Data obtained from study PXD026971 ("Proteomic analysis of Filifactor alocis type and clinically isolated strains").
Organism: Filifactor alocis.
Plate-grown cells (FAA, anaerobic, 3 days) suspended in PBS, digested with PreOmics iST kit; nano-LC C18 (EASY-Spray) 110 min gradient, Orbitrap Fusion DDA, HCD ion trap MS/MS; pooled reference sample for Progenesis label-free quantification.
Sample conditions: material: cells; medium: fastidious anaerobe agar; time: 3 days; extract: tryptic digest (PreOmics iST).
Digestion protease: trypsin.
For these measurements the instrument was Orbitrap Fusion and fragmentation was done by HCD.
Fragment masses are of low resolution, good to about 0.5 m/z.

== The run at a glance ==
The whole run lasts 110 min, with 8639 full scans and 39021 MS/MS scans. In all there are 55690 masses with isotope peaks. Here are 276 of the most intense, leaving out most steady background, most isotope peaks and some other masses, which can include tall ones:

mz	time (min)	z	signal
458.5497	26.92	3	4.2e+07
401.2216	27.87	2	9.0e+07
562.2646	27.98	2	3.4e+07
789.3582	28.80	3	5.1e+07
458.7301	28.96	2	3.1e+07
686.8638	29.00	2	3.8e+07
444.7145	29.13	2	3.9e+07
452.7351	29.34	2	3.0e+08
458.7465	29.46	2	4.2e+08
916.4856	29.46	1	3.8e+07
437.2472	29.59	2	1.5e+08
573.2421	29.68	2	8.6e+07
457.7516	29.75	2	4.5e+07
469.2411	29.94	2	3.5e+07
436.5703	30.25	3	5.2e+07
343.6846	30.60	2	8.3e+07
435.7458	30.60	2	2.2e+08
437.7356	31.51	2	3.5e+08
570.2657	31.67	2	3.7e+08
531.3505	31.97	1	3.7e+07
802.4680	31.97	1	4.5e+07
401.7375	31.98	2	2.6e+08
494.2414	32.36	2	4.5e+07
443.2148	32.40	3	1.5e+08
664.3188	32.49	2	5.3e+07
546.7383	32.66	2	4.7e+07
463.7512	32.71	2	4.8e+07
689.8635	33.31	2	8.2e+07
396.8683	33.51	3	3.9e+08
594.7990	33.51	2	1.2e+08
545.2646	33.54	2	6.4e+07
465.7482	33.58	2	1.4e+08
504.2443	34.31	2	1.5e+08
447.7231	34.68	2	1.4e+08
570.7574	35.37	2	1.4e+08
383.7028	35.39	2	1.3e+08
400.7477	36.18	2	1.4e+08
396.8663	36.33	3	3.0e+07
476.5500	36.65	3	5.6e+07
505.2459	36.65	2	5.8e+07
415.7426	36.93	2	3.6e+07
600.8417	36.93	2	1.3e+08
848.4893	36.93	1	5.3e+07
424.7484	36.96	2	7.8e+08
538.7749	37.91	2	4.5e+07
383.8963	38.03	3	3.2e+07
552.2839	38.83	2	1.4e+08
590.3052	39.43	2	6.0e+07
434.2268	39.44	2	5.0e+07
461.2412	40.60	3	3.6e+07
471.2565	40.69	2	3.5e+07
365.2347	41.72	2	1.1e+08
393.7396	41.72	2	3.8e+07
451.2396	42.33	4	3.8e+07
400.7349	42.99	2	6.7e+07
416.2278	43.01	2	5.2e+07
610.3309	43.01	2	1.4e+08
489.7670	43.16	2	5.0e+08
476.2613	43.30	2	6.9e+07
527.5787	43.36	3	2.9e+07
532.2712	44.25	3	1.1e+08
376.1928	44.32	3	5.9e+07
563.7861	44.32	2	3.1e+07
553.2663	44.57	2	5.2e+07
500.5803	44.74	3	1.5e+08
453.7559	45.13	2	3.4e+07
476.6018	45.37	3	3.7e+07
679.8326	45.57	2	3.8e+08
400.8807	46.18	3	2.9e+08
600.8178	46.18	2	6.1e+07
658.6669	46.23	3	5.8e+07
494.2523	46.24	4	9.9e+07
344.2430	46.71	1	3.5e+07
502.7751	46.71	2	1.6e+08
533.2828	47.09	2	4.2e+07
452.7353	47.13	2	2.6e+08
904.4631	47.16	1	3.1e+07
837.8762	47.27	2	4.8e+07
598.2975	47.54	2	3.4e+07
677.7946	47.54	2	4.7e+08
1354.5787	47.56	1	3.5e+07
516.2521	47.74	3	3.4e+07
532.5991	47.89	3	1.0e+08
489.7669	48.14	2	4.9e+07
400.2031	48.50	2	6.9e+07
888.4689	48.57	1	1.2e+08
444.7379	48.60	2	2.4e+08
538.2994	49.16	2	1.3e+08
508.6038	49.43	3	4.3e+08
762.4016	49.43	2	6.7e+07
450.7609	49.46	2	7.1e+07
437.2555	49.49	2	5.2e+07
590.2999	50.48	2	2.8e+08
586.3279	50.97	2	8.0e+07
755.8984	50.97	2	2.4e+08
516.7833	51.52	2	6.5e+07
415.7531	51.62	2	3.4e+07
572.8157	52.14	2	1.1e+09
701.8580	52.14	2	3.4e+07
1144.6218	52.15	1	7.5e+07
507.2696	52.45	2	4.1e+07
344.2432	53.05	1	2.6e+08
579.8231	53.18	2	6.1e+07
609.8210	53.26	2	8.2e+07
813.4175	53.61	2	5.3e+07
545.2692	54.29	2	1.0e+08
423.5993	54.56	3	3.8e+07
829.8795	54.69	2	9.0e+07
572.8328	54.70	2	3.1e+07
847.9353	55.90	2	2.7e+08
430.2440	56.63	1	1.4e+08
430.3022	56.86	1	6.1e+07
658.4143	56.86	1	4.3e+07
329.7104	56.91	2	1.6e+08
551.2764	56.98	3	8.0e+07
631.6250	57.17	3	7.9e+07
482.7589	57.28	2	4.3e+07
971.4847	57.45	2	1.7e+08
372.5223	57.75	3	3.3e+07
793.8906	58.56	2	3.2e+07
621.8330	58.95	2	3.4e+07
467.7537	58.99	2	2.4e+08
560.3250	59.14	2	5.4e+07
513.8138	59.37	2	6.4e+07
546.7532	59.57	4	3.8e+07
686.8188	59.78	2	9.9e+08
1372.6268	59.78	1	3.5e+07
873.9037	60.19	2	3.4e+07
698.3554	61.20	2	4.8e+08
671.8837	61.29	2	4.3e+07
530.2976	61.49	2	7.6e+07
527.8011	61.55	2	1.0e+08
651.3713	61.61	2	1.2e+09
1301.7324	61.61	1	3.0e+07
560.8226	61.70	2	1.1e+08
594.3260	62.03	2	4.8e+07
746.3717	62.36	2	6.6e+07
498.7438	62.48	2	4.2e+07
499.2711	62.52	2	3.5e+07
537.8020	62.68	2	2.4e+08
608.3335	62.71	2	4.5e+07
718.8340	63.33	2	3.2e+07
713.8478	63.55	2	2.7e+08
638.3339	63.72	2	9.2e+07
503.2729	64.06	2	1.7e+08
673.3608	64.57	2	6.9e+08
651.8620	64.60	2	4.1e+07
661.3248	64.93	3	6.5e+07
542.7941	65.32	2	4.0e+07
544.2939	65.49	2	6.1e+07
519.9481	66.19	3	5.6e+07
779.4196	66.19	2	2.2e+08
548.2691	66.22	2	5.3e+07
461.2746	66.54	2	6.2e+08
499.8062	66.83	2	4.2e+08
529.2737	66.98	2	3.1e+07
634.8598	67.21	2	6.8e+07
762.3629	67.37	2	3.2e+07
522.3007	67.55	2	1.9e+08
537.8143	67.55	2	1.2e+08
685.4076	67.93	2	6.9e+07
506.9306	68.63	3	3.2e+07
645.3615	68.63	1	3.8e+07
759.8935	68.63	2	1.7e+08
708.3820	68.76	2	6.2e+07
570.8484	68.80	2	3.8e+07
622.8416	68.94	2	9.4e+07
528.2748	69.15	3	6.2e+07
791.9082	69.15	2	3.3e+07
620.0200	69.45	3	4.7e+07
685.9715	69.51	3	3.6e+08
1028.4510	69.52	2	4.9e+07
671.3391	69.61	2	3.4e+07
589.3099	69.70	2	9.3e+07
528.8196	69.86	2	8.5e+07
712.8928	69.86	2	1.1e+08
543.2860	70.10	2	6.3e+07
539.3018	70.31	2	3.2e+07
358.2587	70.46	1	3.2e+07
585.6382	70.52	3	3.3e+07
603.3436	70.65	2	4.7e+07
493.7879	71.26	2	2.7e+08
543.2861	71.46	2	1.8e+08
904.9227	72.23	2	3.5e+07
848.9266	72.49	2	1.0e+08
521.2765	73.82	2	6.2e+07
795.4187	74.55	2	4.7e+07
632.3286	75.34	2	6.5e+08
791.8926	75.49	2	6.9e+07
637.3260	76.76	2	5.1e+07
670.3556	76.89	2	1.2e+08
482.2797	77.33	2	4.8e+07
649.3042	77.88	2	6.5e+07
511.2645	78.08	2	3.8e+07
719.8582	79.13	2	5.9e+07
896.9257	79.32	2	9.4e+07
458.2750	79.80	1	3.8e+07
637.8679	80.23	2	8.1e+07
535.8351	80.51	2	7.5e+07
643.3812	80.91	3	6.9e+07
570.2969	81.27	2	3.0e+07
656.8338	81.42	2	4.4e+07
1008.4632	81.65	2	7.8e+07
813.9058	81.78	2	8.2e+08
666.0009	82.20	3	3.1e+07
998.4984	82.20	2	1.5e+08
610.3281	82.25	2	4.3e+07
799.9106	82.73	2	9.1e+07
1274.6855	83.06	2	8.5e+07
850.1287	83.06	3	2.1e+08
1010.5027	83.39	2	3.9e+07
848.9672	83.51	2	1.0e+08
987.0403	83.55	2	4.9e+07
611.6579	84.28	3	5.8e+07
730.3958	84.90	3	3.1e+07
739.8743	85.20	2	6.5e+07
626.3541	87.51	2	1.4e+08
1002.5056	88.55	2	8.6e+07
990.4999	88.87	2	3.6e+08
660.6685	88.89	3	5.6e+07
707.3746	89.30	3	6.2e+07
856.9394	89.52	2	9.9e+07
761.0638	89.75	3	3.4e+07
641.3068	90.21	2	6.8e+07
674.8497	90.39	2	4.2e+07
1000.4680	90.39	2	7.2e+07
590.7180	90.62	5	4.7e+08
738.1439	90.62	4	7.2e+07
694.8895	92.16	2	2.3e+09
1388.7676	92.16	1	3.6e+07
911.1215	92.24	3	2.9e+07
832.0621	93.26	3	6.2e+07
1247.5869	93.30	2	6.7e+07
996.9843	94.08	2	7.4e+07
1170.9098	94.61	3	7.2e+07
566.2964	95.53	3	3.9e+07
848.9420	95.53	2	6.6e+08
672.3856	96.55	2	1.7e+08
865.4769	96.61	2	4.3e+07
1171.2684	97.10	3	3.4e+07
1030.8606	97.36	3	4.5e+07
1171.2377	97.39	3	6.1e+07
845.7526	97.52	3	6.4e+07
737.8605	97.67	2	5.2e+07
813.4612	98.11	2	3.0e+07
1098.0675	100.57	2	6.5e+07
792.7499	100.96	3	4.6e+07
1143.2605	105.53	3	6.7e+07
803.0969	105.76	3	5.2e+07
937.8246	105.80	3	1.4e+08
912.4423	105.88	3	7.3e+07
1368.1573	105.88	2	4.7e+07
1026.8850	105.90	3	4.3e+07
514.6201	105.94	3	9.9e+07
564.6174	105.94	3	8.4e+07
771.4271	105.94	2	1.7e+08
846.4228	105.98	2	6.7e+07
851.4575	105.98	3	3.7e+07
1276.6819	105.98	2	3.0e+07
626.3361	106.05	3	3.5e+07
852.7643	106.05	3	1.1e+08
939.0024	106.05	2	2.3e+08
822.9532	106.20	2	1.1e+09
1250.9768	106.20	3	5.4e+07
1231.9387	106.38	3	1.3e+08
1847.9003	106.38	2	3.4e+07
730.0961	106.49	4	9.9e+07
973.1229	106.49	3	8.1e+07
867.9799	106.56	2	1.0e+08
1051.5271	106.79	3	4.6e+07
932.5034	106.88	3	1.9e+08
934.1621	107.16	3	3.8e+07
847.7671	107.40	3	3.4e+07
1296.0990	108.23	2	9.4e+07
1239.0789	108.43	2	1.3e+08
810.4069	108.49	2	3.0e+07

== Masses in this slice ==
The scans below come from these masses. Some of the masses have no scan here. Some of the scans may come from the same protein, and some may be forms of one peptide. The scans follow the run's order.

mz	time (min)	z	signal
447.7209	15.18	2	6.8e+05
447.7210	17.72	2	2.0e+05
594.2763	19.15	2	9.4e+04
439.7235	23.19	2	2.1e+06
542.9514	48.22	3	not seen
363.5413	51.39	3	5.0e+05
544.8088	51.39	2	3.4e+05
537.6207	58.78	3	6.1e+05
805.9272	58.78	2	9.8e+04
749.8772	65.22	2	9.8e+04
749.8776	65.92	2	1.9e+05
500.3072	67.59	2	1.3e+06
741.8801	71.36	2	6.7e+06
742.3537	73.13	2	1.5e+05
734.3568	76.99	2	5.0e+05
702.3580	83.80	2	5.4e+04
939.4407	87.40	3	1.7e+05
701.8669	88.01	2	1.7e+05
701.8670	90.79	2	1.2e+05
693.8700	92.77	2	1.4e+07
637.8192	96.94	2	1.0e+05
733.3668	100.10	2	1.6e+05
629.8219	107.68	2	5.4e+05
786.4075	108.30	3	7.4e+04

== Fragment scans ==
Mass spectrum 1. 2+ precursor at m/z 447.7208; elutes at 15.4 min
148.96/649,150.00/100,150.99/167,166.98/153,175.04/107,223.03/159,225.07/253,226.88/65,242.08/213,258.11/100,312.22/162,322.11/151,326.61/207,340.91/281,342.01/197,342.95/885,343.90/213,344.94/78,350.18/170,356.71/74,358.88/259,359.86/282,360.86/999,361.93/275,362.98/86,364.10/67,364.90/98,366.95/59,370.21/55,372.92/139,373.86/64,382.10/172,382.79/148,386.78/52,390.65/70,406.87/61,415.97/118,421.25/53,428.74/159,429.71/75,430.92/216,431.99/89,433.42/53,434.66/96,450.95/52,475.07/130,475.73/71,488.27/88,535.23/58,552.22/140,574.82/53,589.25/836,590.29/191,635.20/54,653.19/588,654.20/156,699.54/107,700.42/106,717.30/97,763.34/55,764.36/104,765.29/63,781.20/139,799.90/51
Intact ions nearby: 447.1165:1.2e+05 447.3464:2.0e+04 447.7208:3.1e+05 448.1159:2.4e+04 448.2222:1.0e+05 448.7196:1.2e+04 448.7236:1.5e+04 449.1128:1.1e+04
Identified fragments:
mz,ion
175.04,y1
322.11,y2
450.95,y3
552.22,y4
653.19,y5
781.20,y6
242.08,b2
342.95,b3
535.23,y4-NH3
635.20,y5-H2O
763.34,y6-H2O
225.07,b2-NH3
654.20,y5 isotope
Rank 1: IQTTEM[Oxidation]R
How sure: 0.99

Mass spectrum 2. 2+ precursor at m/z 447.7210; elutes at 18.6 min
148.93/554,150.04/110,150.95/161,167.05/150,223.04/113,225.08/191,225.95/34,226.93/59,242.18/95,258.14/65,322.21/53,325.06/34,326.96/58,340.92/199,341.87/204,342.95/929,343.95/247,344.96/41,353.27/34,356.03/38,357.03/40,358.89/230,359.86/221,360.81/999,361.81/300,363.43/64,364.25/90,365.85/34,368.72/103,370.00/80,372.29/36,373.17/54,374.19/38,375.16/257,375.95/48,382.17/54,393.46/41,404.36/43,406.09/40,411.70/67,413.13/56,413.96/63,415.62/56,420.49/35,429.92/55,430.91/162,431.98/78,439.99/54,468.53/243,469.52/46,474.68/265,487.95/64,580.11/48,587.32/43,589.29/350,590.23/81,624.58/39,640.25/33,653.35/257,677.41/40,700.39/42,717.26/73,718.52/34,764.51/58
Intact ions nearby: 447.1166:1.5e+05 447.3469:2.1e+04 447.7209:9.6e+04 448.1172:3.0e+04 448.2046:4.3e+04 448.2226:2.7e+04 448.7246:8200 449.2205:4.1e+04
The same precursor as scan 1, but 3 min later. The peaks in common include scan 1's b2, b3, y2 and y5.
Identified fragments:
mz,ion
322.21,y2
653.35,y5
242.18,b2
342.95,b3
225.08,b2-NH3
325.06,b3-H2O
Rank 1: IQTTEM[Oxidation]R
How sure: 0.70

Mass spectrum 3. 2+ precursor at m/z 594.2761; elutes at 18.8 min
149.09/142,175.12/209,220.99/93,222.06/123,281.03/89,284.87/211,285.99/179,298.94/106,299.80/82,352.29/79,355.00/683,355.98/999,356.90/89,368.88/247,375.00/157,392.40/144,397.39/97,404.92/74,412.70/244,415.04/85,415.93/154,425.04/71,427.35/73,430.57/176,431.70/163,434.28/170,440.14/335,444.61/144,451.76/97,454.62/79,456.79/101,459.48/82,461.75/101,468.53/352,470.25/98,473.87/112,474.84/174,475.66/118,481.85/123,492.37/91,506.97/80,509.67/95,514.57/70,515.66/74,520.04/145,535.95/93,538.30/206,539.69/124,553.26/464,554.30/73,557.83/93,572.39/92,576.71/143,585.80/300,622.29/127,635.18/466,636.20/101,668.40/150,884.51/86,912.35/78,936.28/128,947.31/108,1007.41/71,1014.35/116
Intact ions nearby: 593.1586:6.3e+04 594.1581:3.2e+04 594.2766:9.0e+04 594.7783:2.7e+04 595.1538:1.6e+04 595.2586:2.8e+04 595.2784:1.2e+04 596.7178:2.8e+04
Identified fragments:
mz,ion
175.12,y1
553.26,y5
668.40,y6
412.70,y7 2+
520.04,b4
635.18,b5
912.35,b8
1007.41,y9-NH3
492.37,a4
554.30,y5 isotope
636.20,b5 isotope
Rank 1: YAERN[Deamidated]GGYTR
How sure: 0.99

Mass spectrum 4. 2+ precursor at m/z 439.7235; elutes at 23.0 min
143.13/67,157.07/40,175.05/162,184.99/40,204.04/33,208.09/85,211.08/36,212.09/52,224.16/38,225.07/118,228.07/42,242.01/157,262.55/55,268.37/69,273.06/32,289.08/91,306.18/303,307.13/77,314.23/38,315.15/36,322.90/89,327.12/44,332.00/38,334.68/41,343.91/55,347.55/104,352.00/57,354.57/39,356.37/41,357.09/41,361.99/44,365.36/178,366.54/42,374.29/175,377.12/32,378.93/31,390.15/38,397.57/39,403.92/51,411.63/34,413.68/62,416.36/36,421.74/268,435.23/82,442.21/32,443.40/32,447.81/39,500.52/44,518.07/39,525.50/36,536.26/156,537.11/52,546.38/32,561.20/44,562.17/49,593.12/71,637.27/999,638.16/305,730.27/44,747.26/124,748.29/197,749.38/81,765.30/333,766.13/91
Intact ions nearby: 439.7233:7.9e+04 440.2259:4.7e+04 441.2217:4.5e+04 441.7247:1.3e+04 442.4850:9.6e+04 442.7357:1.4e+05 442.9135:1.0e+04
Relative to scan 1, this peptide measures about 15.99 Da lighter. Shared peaks include scan 1's b2 and y1. Moved by the same mass: that scan's y2 to 306.18, y3 to 435.23, y4 to 536.26, y5 to 637.27, y6 to 765.30.
Identified fragments:
mz,ion
175.05,y1
306.18,y2
435.23,y3
536.26,y4
637.27,y5
765.30,y6
242.01,b2
157.07,y1-H2O
289.08,y2-NH3
747.26,y6-H2O
748.29,y6-NH3
374.29,y6-H2O 2+
224.16,b2-H2O
225.07,b2-NH3
537.11,y4 isotope
638.16,y5 isotope
749.38,y6-NH3 isotope
766.13,y6 isotope
Rank 1: IQTTEMR
How sure: 0.99

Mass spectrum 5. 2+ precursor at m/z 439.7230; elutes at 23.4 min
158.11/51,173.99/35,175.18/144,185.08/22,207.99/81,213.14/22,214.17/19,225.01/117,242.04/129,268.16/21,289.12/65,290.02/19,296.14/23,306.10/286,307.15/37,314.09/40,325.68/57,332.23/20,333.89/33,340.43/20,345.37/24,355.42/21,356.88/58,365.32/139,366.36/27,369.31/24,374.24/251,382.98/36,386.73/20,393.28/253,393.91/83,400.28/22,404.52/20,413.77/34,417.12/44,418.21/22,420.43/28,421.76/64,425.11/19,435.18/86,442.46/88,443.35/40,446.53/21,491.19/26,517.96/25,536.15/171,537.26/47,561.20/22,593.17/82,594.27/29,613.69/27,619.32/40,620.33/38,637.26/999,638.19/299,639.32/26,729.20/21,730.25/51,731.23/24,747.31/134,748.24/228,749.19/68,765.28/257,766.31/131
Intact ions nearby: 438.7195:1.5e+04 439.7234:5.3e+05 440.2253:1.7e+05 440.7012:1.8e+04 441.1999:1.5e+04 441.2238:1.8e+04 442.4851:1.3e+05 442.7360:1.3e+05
Same precursor as scan 4 and at about the same time. Shared peaks include scan 4's b2, y1, y2, y3, y4, y5 and y6.
Identified fragments:
mz,ion
175.18,y1
306.10,y2
435.18,y3
536.15,y4
637.26,y5
765.28,y6
242.04,b2
158.11,y1-NH3
289.12,y2-NH3
417.12,y3-H2O
619.32,y5-H2O
747.31,y6-H2O
748.24,y6-NH3
374.24,y6-H2O 2+
225.01,b2-NH3
537.26,y4 isotope
638.19,y5 isotope
749.19,y6-NH3 isotope
766.31,y6 isotope
Rank 1: IQTTEMR
How sure: 0.99

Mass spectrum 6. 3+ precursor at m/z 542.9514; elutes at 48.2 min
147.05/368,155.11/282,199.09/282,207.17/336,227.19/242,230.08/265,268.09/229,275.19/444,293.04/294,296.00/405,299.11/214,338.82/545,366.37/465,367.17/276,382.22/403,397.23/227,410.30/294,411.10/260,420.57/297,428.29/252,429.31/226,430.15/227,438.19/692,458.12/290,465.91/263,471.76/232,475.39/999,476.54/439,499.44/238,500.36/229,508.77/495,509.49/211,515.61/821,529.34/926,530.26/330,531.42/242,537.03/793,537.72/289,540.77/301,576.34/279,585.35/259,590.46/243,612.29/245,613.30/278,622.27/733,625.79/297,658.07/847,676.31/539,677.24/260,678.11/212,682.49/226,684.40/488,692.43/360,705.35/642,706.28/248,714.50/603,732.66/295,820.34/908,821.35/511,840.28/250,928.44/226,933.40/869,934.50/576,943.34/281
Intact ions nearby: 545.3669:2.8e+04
Identified fragments:
mz,ion
147.05,y1
275.19,y2
475.39,y4
576.34,y5
705.35,y6
820.34,y7
933.40,y8
540.77,y9 2+
622.27,y10 2+
658.07,y11 2+
714.50,y12 2+
613.30,y10-H2O 2+
537.03,precursor-H2O 3+
476.54,y4 isotope
706.28,y6 isotope
821.35,y7 isotope
934.50,y8 isotope
Rank 1: QALAYM[Oxidation]LDETTVKK
How sure: 0.99

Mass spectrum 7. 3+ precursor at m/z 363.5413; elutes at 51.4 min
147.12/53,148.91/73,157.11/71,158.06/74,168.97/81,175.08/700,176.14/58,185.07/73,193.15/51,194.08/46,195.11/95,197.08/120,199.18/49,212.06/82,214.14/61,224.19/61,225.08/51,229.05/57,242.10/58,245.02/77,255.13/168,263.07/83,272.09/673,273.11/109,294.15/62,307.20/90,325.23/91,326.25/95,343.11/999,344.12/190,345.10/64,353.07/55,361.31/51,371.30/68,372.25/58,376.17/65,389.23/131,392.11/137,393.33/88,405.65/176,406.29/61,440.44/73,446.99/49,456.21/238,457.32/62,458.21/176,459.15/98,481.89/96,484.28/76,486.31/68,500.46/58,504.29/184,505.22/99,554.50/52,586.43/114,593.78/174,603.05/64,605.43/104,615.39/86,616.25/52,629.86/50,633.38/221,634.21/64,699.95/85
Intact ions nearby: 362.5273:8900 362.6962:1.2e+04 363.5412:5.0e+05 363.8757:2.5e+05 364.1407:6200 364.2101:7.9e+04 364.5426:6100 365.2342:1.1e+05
Identified fragments:
mz,ion
175.08,y1
272.09,y2
343.11,y3
456.21,y4
242.10,b2
389.23,b3
195.11,b3 2+
504.29,b4
633.38,b5
458.21,b8 2+
157.11,y1-H2O
158.06,y1-NH3
255.13,y2-NH3
214.14,a2
361.31,a3
457.32,y4 isotope
634.21,b5 isotope
Rank 1: KLFDEIAPR
How sure: 0.99

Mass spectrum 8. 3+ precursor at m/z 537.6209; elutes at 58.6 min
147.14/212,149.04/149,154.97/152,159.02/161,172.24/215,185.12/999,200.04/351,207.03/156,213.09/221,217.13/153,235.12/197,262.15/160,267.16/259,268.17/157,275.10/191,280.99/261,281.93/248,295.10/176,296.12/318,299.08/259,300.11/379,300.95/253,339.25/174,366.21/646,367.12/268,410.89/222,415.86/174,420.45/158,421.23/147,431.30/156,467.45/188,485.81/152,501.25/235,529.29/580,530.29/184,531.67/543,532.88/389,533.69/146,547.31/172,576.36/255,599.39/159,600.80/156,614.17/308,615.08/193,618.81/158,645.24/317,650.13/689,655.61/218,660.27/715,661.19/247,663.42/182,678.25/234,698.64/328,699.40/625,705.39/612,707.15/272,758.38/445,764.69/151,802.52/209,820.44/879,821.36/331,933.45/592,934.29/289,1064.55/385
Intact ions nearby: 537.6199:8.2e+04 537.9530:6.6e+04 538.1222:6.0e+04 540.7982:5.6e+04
Relative to scan 6, the neutral mass is about 15.99 Da lighter. The peaks in common include that scan's y1, y2, y5, y6, y7 and y8. Moved by the same mass, divided by the ion's charge: scan 6's y10 2+ to 614.17, y11 2+ to 650.13.
Identified fragments:
mz,ion
147.14,y1
275.10,y2
576.36,y5
705.39,y6
820.44,y7
410.89,y7 2+
933.45,y8
467.45,y8 2+
1064.55,y9
614.17,y10 2+
650.13,y11 2+
200.04,b2
547.31,b5
678.25,b6
295.10,b3-H2O
296.12,b3-NH3
366.21,b4-H2O
529.29,b5-H2O
660.27,b6-H2O or b12-H2O 2+
531.67,precursor-H2O 3+
821.36,y7 isotope
934.29,y8 isotope
Rank 1: QALAYMLDETTVKK
How sure: 0.99

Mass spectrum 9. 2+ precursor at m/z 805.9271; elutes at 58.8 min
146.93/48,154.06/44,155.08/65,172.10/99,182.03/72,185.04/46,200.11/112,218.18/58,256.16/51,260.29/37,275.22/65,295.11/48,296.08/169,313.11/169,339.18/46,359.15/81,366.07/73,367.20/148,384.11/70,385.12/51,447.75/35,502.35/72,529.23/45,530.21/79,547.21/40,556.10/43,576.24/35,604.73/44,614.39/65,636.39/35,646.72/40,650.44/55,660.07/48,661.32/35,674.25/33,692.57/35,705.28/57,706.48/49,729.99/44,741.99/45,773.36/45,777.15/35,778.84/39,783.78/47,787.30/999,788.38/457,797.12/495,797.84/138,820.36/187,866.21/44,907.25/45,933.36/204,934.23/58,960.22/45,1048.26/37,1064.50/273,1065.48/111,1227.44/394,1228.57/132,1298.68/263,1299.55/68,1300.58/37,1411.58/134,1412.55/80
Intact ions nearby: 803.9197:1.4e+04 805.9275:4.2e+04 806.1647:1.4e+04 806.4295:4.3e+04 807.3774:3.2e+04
The same neutral mass as scan 8, at another charge and at about the same time. Shared peaks include that scan's y1, y2, y5, y6, y7, y8, y9 and y10 2+.
Identified fragments:
mz,ion
146.93,y1
275.22,y2
576.24,y5
705.28,y6
820.36,y7
933.36,y8
1064.50,y9
1227.44,y10
614.39,y10 2+
1298.68,y11
1411.58,y12
741.99,y13 2+
200.11,b2
313.11,b3
384.11,b4
547.21,b5
182.03,b2-H2O
295.11,b3-H2O
296.08,b3-NH3
366.07,b4-H2O
367.20,b4-NH3
529.23,b5-H2O
530.21,b5-NH3
661.32,b6-NH3
773.36,b7-H2O
172.10,a2
797.12,precursor-H2O 2+
797.84,precursor-NH3 2+
934.23,y8 isotope
1065.48,y9 isotope
1228.57,y10 isotope
1299.55,y11 isotope
1412.55,y12 isotope
Rank 1: QALAYMLDETTVKK
How sure: 0.99

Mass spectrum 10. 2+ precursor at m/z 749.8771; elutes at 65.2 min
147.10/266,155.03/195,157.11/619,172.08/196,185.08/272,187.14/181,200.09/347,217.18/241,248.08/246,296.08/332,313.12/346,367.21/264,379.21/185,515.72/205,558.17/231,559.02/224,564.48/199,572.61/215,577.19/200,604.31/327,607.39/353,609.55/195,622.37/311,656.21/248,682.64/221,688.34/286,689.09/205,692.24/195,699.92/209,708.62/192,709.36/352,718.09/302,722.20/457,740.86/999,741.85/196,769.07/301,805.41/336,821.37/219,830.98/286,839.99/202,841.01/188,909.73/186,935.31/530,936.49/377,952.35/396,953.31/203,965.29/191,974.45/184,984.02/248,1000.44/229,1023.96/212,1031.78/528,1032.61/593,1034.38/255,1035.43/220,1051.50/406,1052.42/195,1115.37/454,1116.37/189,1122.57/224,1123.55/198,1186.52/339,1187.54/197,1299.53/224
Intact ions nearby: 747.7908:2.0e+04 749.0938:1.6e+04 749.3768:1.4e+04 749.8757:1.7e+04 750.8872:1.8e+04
Compared with scan 6, this peptide measures about 128.09 Da lighter. Recurring here: scan 6's y1. Shifted by that mass, divided by the ion's charge: scan 6's y6 to 577.19 (y5 here), y7 to 692.24 (y6 here), y8 to 805.41 (y7 here), y10 2+ to 558.17 (y9 2+ here).
Identified fragments:
mz,ion
147.10,y1
577.19,y5
692.24,y6
805.41,y7
952.35,y8
1115.37,y9
558.17,y9 2+
1186.52,y10
1299.53,y11
200.09,b2
313.12,b3
1051.50,b9
296.08,b3-NH3
367.21,b4-NH3
1034.38,b9-NH3
172.08,a2
740.86,precursor-H2O 2+
953.31,y8 isotope
1052.42,b9 isotope
1116.37,y9 isotope
1187.54,y10 isotope
Rank 1: QALAYM[Oxidation]LDETTVK
How sure: 0.99

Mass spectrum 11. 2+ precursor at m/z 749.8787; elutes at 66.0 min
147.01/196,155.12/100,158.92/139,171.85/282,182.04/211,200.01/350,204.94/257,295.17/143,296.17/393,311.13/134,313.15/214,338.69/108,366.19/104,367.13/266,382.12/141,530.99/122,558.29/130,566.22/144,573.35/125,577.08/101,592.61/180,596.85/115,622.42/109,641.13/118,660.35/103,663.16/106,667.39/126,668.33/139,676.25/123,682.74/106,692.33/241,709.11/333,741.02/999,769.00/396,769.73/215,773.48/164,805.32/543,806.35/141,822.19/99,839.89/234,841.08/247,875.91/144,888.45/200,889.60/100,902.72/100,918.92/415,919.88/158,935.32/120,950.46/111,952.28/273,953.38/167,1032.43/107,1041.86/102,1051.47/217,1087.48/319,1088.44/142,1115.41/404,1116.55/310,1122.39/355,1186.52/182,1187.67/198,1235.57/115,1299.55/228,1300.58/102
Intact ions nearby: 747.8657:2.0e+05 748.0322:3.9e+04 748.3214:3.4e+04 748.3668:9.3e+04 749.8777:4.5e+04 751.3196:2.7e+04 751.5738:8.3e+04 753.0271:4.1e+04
Same precursor as scan 10. The peaks in common include that scan's y1, y6, y7, y8, y9, y9 2+, y10 and y11.
Identified fragments:
mz,ion
147.01,y1
692.33,y6
805.32,y7
952.28,y8
1115.41,y9
558.29,y9 2+
1186.52,y10
1299.55,y11
200.01,b2
313.15,b3
1051.47,b9
935.32,y8-NH3
182.04,b2-H2O
295.17,b3-H2O
296.17,b3-NH3
366.19,b4-H2O
367.13,b4-NH3
676.25,b6-H2O
1235.57,b11-H2O
741.02,precursor-H2O 2+
806.35,y7 isotope
953.38,y8 isotope
1116.55,y9 isotope
1300.58,y11 isotope
Rank 1: QALAYM[Oxidation]LDETTVK
How sure: 0.99

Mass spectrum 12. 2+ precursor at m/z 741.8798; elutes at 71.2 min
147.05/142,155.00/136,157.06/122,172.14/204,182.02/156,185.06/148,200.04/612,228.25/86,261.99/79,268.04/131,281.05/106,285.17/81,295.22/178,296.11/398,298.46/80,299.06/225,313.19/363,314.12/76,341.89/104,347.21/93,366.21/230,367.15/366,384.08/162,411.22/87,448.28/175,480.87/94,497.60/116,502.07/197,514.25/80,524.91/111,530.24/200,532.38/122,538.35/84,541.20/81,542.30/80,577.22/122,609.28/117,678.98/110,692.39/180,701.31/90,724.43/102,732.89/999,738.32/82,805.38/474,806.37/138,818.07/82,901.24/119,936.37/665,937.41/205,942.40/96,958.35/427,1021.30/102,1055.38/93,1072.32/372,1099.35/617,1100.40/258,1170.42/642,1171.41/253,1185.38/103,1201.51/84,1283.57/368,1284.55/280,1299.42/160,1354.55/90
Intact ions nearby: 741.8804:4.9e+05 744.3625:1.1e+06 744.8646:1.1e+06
Compared with scan 10, the neutral mass is about 15.99 Da lighter. Shared peaks include that scan's b2, b3, y1, y5, y6 and y7. Shifted by that mass: that scan's y8 to 936.37, y9 to 1099.35, y10 to 1170.42, y11 to 1283.57.
Identified fragments:
mz,ion
147.05,y1
347.21,y3
448.28,y4
577.22,y5
692.39,y6
805.38,y7
936.37,y8
1099.35,y9
1170.42,y10
1283.57,y11
1354.55,y12
200.04,b2
313.19,b3
384.08,b4
228.25,y2-H2O
182.02,b2-H2O
295.22,b3-H2O
296.11,b3-NH3
366.21,b4-H2O
367.15,b4-NH3
530.24,b5-NH3
172.14,a2
285.17,a3
732.89,precursor-H2O 2+
806.37,y7 isotope
937.41,y8 isotope
1100.40,y9 isotope
1171.41,y10 isotope
1284.55,y11 isotope
Rank 1: QALAYMLDETTVK
How sure: 0.99

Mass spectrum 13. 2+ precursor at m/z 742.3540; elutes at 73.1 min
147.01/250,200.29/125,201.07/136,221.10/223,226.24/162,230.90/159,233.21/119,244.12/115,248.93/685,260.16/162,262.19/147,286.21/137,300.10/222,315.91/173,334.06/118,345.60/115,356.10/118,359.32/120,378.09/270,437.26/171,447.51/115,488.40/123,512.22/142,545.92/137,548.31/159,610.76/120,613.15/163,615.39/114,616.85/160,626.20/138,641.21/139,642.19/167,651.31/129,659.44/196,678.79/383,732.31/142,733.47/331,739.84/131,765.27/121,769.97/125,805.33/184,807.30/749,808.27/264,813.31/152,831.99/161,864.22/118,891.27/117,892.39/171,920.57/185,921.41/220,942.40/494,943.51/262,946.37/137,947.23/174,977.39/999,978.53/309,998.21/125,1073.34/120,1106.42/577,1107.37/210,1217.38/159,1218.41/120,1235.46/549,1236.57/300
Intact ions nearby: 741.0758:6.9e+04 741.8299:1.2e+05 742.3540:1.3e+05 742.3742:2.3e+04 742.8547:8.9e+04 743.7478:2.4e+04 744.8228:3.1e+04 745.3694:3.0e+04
Identified fragments:
mz,ion
147.01,y1
260.16,y2
807.30,y7
977.39,y9
1106.42,y10
1235.46,y11
248.93,b2
378.09,b3
732.31,y6-H2O
230.90,b2-H2O
733.47,precursor-H2O 2+
808.27,y7 isotope
978.53,y9 isotope
1107.37,y10 isotope
1236.57,y11 isotope
Rank 1: M[Oxidation]TEEGLGFDEVLK
How sure: 0.99

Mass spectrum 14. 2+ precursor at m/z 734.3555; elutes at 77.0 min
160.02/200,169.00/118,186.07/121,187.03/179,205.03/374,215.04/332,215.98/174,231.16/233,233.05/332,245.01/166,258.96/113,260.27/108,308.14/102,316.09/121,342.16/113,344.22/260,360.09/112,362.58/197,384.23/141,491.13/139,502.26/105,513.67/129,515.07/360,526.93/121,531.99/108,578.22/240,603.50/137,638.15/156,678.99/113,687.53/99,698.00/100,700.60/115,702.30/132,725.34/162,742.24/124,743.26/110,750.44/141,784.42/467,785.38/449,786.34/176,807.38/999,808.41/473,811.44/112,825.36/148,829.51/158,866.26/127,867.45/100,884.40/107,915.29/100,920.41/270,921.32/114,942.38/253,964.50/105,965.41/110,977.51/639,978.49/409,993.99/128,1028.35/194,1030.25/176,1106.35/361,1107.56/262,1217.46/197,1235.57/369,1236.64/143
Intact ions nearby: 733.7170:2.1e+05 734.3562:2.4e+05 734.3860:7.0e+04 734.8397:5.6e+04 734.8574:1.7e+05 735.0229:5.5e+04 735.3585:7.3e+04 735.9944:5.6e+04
Compared with scan 13, the neutral mass is about 16.00 Da lighter. Recurring here: that scan's y2, y7, y9, y10 and y11. Shifted by that mass: that scan's b2 to 233.05.
Identified fragments:
mz,ion
260.27,y2
750.44,y6
807.38,y7
920.41,y8
977.51,y9
1106.35,y10
1235.57,y11
233.05,b2
491.13,b4
342.16,y3-NH3
215.04,b2-H2O
205.03,a2
725.34,precursor-H2O 2+
808.41,y7 isotope
921.32,y8 isotope
978.49,y9 isotope
1236.64,y11 isotope
Rank 1: MTEEGLGFDEVLK
How sure: 0.99

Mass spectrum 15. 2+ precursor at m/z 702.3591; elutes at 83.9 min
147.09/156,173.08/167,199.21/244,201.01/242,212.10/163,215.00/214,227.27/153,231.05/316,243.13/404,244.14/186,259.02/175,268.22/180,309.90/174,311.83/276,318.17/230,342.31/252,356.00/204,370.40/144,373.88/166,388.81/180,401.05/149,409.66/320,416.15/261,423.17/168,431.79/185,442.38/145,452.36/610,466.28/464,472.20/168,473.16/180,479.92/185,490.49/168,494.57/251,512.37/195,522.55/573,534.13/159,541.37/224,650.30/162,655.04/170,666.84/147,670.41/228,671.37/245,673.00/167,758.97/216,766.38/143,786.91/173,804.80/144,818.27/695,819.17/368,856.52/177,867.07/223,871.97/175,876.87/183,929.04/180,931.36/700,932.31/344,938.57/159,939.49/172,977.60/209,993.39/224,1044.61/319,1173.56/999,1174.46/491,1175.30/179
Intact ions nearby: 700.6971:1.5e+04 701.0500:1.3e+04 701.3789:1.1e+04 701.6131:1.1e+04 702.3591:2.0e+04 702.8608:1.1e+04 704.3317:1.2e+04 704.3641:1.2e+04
Identified fragments:
mz,ion
231.05,y2
473.16,y4
416.15,b4
818.27,b8
409.66,b8 2+
931.36,b9
466.28,b9 2+
1044.61,b10
1173.56,b11
819.17,b8 isotope
932.31,b9 isotope
1174.46,b11 isotope
Rank 1: KGDN[Deamidated]SPM[Oxidation]AIIELV
How sure: 0.95

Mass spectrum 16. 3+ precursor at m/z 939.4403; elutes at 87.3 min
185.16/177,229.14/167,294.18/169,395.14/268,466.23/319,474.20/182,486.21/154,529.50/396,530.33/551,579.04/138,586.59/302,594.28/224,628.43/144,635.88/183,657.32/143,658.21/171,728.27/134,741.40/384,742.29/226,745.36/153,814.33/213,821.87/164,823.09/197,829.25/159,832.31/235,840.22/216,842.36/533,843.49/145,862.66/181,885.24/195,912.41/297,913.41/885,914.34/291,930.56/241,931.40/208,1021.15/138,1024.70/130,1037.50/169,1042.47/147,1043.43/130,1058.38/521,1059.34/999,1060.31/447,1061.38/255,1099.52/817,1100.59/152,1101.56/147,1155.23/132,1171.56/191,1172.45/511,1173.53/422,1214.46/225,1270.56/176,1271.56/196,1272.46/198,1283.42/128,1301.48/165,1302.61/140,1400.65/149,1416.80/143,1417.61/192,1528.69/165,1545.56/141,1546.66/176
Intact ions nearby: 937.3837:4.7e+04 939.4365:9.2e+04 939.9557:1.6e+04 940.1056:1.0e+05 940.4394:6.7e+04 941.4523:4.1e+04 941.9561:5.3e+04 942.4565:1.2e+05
Identified fragments: -
Rank 1: no reliable match

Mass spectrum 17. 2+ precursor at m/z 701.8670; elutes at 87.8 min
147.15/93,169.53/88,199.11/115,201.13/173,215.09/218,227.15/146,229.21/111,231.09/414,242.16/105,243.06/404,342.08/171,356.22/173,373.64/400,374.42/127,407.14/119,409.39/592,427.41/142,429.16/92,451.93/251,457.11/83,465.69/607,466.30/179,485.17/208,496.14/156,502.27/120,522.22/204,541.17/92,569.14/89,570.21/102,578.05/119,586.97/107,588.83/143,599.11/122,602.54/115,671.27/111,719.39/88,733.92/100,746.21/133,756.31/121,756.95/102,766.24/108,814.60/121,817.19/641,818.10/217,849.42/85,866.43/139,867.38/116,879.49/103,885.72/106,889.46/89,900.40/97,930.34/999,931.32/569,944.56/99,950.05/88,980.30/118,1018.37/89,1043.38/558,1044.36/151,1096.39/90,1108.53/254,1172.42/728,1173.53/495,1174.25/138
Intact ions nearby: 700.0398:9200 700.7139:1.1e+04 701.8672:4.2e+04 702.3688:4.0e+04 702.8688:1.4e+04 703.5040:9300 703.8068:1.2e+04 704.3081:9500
Identified fragments:
mz,ion
231.09,y2
599.11,b6
746.21,b7
373.64,b7 2+
817.19,b8
409.39,b8 2+
930.34,b9
465.69,b9 2+
1043.38,b10
1172.42,b11
342.08,y3-H2O
485.17,b5-NH3
818.10,b8 isotope
931.32,b9 isotope
1044.36,b10 isotope
1173.53,b11 isotope
Rank 1: KGDNSPM[Oxidation]AIIELV
How sure: 0.99

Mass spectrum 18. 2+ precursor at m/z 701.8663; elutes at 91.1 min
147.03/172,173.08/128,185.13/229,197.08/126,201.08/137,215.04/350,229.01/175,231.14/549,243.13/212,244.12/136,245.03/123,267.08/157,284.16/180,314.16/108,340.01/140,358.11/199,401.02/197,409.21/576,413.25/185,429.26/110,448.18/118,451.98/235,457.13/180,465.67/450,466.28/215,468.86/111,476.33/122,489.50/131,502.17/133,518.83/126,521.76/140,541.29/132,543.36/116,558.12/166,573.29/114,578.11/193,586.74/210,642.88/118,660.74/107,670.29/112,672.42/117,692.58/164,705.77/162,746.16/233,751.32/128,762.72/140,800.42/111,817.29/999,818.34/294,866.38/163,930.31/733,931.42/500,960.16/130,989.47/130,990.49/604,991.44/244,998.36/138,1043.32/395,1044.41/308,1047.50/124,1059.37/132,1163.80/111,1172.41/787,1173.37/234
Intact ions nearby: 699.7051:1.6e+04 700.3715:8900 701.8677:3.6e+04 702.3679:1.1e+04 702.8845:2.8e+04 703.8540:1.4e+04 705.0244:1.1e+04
The same precursor as scan 17, but 3 min later. The peaks in common include that scan's b7, b8, b8 2+, b9, b9 2+, b10, b11 and y2.
Identified fragments:
mz,ion
231.14,y2
502.17,b5
746.16,b7
817.29,b8
409.21,b8 2+
930.31,b9
465.67,b9 2+
1043.32,b10
1172.41,b11
284.16,b3-NH3
818.34,b8 isotope
931.42,b9 isotope
1044.41,b10 isotope
1173.37,b11 isotope
Rank 1: KGDNSPM[Oxidation]AIIELV
How sure: 0.98

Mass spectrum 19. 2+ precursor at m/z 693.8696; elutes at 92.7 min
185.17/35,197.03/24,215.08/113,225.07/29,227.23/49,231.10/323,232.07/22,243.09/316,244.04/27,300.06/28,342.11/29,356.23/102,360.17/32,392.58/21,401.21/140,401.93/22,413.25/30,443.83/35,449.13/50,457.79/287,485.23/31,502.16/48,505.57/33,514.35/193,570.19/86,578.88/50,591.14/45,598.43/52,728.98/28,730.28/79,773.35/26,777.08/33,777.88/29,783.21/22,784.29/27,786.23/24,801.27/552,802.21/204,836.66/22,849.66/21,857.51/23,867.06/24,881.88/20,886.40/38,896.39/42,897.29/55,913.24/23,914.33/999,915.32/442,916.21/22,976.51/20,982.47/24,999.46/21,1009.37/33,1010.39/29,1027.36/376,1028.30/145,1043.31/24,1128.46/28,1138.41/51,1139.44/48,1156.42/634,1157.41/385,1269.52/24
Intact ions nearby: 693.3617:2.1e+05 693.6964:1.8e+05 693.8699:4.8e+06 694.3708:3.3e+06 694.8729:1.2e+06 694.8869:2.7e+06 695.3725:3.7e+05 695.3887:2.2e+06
Relative to scan 18, the neutral mass is about 15.99 Da lighter. Recurring here: scan 18's b5 and y2. Moved by the same mass, divided by the ion's charge: that scan's b7 to 730.28, b8 to 801.27, b8 2+ to 401.21, b9 to 914.33, b9 2+ to 457.79.
Identified fragments:
mz,ion
231.10,y2
360.17,y3
502.16,b5
730.28,b7
801.27,b8
401.21,b8 2+
914.33,b9
457.79,b9 2+
1027.36,b10
514.35,b10 2+
1156.42,b11
1269.52,b12
342.11,y3-H2O
485.23,b5-NH3
783.21,b8-H2O
784.29,b8-NH3
896.39,b9-H2O
897.29,b9-NH3
1009.37,b10-H2O
1138.41,b11-H2O
886.40,a9
999.46,a10
1128.46,a11
570.19,b11-NH3 2+ or b11-H2O 2+
802.21,b8 isotope
915.32,b9 isotope
1028.30,b10 isotope
1157.41,b11 isotope
Rank 1: KGDNSPMAIIELV
How sure: 0.99

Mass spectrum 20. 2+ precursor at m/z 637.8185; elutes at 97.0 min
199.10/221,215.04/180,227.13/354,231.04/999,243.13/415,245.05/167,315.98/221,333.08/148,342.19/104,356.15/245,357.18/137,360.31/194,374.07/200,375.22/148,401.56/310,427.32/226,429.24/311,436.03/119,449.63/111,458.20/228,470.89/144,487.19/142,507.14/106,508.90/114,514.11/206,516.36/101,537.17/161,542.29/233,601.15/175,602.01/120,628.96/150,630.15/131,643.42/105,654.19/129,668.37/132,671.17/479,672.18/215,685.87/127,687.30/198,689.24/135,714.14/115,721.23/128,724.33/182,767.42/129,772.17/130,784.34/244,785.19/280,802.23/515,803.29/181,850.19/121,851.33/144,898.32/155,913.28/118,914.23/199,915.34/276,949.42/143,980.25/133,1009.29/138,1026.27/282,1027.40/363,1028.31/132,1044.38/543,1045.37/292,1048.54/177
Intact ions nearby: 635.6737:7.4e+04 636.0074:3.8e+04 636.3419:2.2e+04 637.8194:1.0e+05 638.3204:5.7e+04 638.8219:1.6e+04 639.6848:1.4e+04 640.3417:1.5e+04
Relative to scan 18, this peptide measures about 128.10 Da lighter. The peaks in common include scan 18's y2. Shifted by that mass: scan 18's b5 to 374.07 (b4 here), b8 to 689.24 (b7 here), b9 to 802.23 (b8 here), b10 to 915.34 (b9 here), b11 to 1044.38 (b10 here).
Identified fragments:
mz,ion
231.04,y2
374.07,b4
689.24,b7
802.23,b8
915.34,b9
1044.38,b10
601.15,b6-NH3
671.17,b7-H2O
784.34,b8-H2O
785.19,b8-NH3
898.32,b9-NH3
1027.40,b10-NH3
628.96,precursor-H2O 2+
803.29,b8 isotope
1028.31,b10-NH3 isotope
1045.37,b10 isotope
Rank 1: GDNSPM[Oxidation]AIIELV
How sure: 0.99

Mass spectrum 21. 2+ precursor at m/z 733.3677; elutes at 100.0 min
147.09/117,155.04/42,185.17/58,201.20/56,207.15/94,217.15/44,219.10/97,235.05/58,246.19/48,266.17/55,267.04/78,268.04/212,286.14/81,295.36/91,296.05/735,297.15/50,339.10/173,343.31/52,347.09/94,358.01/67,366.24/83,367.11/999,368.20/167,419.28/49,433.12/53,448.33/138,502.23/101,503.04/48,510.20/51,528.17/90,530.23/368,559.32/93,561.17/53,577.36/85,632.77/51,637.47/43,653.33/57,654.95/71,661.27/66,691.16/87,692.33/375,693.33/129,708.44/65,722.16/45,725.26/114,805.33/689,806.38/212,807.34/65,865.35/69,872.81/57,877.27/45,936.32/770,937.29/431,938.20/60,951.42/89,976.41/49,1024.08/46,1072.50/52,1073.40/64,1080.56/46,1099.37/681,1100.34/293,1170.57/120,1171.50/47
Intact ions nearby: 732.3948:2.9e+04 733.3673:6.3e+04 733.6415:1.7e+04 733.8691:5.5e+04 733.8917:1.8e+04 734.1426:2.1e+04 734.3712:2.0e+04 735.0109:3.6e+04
Compared with scan 12, this peptide measures about 17.02 Da lighter. Recurring here: scan 12's y3, y4, y5, y6, y7, y8, y9 and y10. Moved by the same mass: scan 12's b3 to 296.05, b4 to 367.11.
Identified fragments:
mz,ion
147.09,y1
246.19,y2
347.09,y3
448.33,y4
577.36,y5
692.33,y6
805.33,y7
936.32,y8
1099.37,y9
1170.57,y10
296.05,b3
367.11,b4
530.23,b5
661.27,b6
559.32,y5-H2O
155.04,a2
268.04,a3
339.10,a4
502.23,a5
725.26,precursor-NH3 2+
368.20,b4 isotope
693.33,y6 isotope
806.38,y7 isotope
937.29,y8 isotope
1100.34,y9 isotope
1171.50,y10 isotope
Rank 1: [Gln->pyro-Glu]-QALAYMLDETTVK
How sure: 0.99

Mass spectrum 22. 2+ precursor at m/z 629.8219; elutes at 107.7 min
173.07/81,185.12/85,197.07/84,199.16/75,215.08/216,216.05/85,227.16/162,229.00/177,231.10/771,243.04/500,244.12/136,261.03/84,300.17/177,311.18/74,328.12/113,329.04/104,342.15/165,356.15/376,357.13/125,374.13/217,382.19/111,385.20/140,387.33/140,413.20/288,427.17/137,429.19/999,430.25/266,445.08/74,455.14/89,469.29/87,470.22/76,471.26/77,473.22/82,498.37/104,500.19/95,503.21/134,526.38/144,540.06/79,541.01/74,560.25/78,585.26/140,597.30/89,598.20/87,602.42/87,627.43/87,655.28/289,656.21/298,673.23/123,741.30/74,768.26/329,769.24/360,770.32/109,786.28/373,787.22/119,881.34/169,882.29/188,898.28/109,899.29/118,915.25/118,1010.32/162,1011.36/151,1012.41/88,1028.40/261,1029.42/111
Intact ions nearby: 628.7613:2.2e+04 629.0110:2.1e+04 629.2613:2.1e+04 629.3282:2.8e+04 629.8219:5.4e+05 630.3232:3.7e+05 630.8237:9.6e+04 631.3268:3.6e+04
Compared with scan 20, the neutral mass is about 15.99 Da lighter. Shared peaks include that scan's b4 and y2. Shifted by that mass: that scan's b7 to 673.23, b8 to 786.28, b9 to 899.29, b10 to 1028.40.
Identified fragments:
mz,ion
231.10,y2
473.22,y4
173.07,b2
374.13,b4
471.26,b5
673.23,b7
786.28,b8
899.29,b9
1028.40,b10
342.15,y3-H2O
455.14,y4-H2O
356.15,b4-H2O
655.28,b7-H2O
656.21,b7-NH3
768.26,b8-H2O
769.24,b8-NH3
881.34,b9-H2O
882.29,b9-NH3
1010.32,b10-H2O
770.32,b8-NH3 isotope
787.22,b8 isotope
1029.42,b10 isotope
Rank 1: GDNSPMAIIELV
How sure: 0.99

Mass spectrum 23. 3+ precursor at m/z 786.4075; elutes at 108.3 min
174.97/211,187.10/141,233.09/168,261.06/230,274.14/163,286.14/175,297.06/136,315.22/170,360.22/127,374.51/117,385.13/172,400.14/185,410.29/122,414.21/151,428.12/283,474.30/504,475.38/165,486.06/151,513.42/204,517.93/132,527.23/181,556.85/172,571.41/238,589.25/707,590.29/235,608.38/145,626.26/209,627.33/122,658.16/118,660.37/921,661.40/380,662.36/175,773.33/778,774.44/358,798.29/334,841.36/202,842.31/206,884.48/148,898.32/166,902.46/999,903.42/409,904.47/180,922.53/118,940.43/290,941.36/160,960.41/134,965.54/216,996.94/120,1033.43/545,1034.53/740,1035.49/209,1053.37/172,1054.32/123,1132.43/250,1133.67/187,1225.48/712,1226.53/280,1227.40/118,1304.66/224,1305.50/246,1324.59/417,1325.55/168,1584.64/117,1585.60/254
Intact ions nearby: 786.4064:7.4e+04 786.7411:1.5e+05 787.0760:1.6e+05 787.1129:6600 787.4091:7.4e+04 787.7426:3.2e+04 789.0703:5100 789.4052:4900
Identified fragments:
mz,ion
174.97,y1
274.14,y2
474.30,y4
589.25,y5
660.37,y6
773.33,y7
902.46,y8
1033.43,y9
1132.43,y10
1304.66,y12
965.54,y19 2+
428.12,b5
626.26,b7
841.36,b10
940.43,b11
1053.37,b12
527.23,b12 2+
1225.48,b14
1324.59,b15
1584.64,b17
297.06,b4-H2O
400.14,a5
475.38,y4 isotope
590.29,y5 isotope
661.40,y6 isotope
774.44,y7 isotope
903.42,y8 isotope
941.36,b11 isotope
1054.32,b12 isotope
1226.53,b14 isotope
1325.55,b15 isotope
Rank 1: GAGELPTGSAVLGDVMEIADSIVR
How sure: 0.99

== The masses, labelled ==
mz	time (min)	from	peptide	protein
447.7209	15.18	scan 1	IQTTEM[Oxidation]R	rplQ
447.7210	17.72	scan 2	IQTTEM[Oxidation]R (uncertain)	rplQ, if the peptide is right
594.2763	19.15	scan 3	YAERN[Deamidated]GGYTR	rplQ
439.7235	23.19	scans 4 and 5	IQTTEMR	rplQ
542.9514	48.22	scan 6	QALAYM[Oxidation]LDETTVKK	rplQ
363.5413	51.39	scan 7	KLFDEIAPR	rplQ
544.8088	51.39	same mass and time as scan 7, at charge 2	KLFDEIAPR	rplQ
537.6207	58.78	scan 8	QALAYMLDETTVKK	rplQ
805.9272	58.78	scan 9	QALAYMLDETTVKK	rplQ
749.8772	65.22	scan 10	QALAYM[Oxidation]LDETTVK	rplQ
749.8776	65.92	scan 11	QALAYM[Oxidation]LDETTVK	rplQ
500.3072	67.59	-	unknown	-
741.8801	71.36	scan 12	QALAYMLDETTVK	rplQ
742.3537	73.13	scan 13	M[Oxidation]TEEGLGFDEVLK	Homoserine dehydrogenase (D6GPZ0)
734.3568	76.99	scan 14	MTEEGLGFDEVLK	Homoserine dehydrogenase (D6GPZ0)
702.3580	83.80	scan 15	KGDN[Deamidated]SPM[Oxidation]AIIELV	rplQ
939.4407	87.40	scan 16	unknown	-
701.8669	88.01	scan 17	KGDNSPM[Oxidation]AIIELV	rplQ
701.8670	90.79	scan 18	KGDNSPM[Oxidation]AIIELV	rplQ
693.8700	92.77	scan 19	KGDNSPMAIIELV	rplQ
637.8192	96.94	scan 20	GDNSPM[Oxidation]AIIELV	rplQ
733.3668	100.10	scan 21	[Gln->pyro-Glu]-QALAYMLDETTVK	rplQ
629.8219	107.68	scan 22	GDNSPMAIIELV	rplQ
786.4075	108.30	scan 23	GAGELPTGSAVLGDVMEIADSIVR	Homoserine dehydrogenase (D6GPZ0)

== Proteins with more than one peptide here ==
- Scans 1, 3, 4, 5, 6, 7, 8, 9, 10, 11, 12, 15, 17, 18, 19, 20, 21 and 22: 7 peptides of Large ribosomal subunit protein bL17 (rplQ, D6GQ44). These scans cover residues 31-37, 62-93 and 101-113 of its 113 residues. Scan 2 may belong here too.
- Scans 13, 14 and 23: 2 peptides of Homoserine dehydrogenase (HMPREF0389_00764, D6GPZ0). These scans cover residues 169-181 and 299-322 of its 421 residues.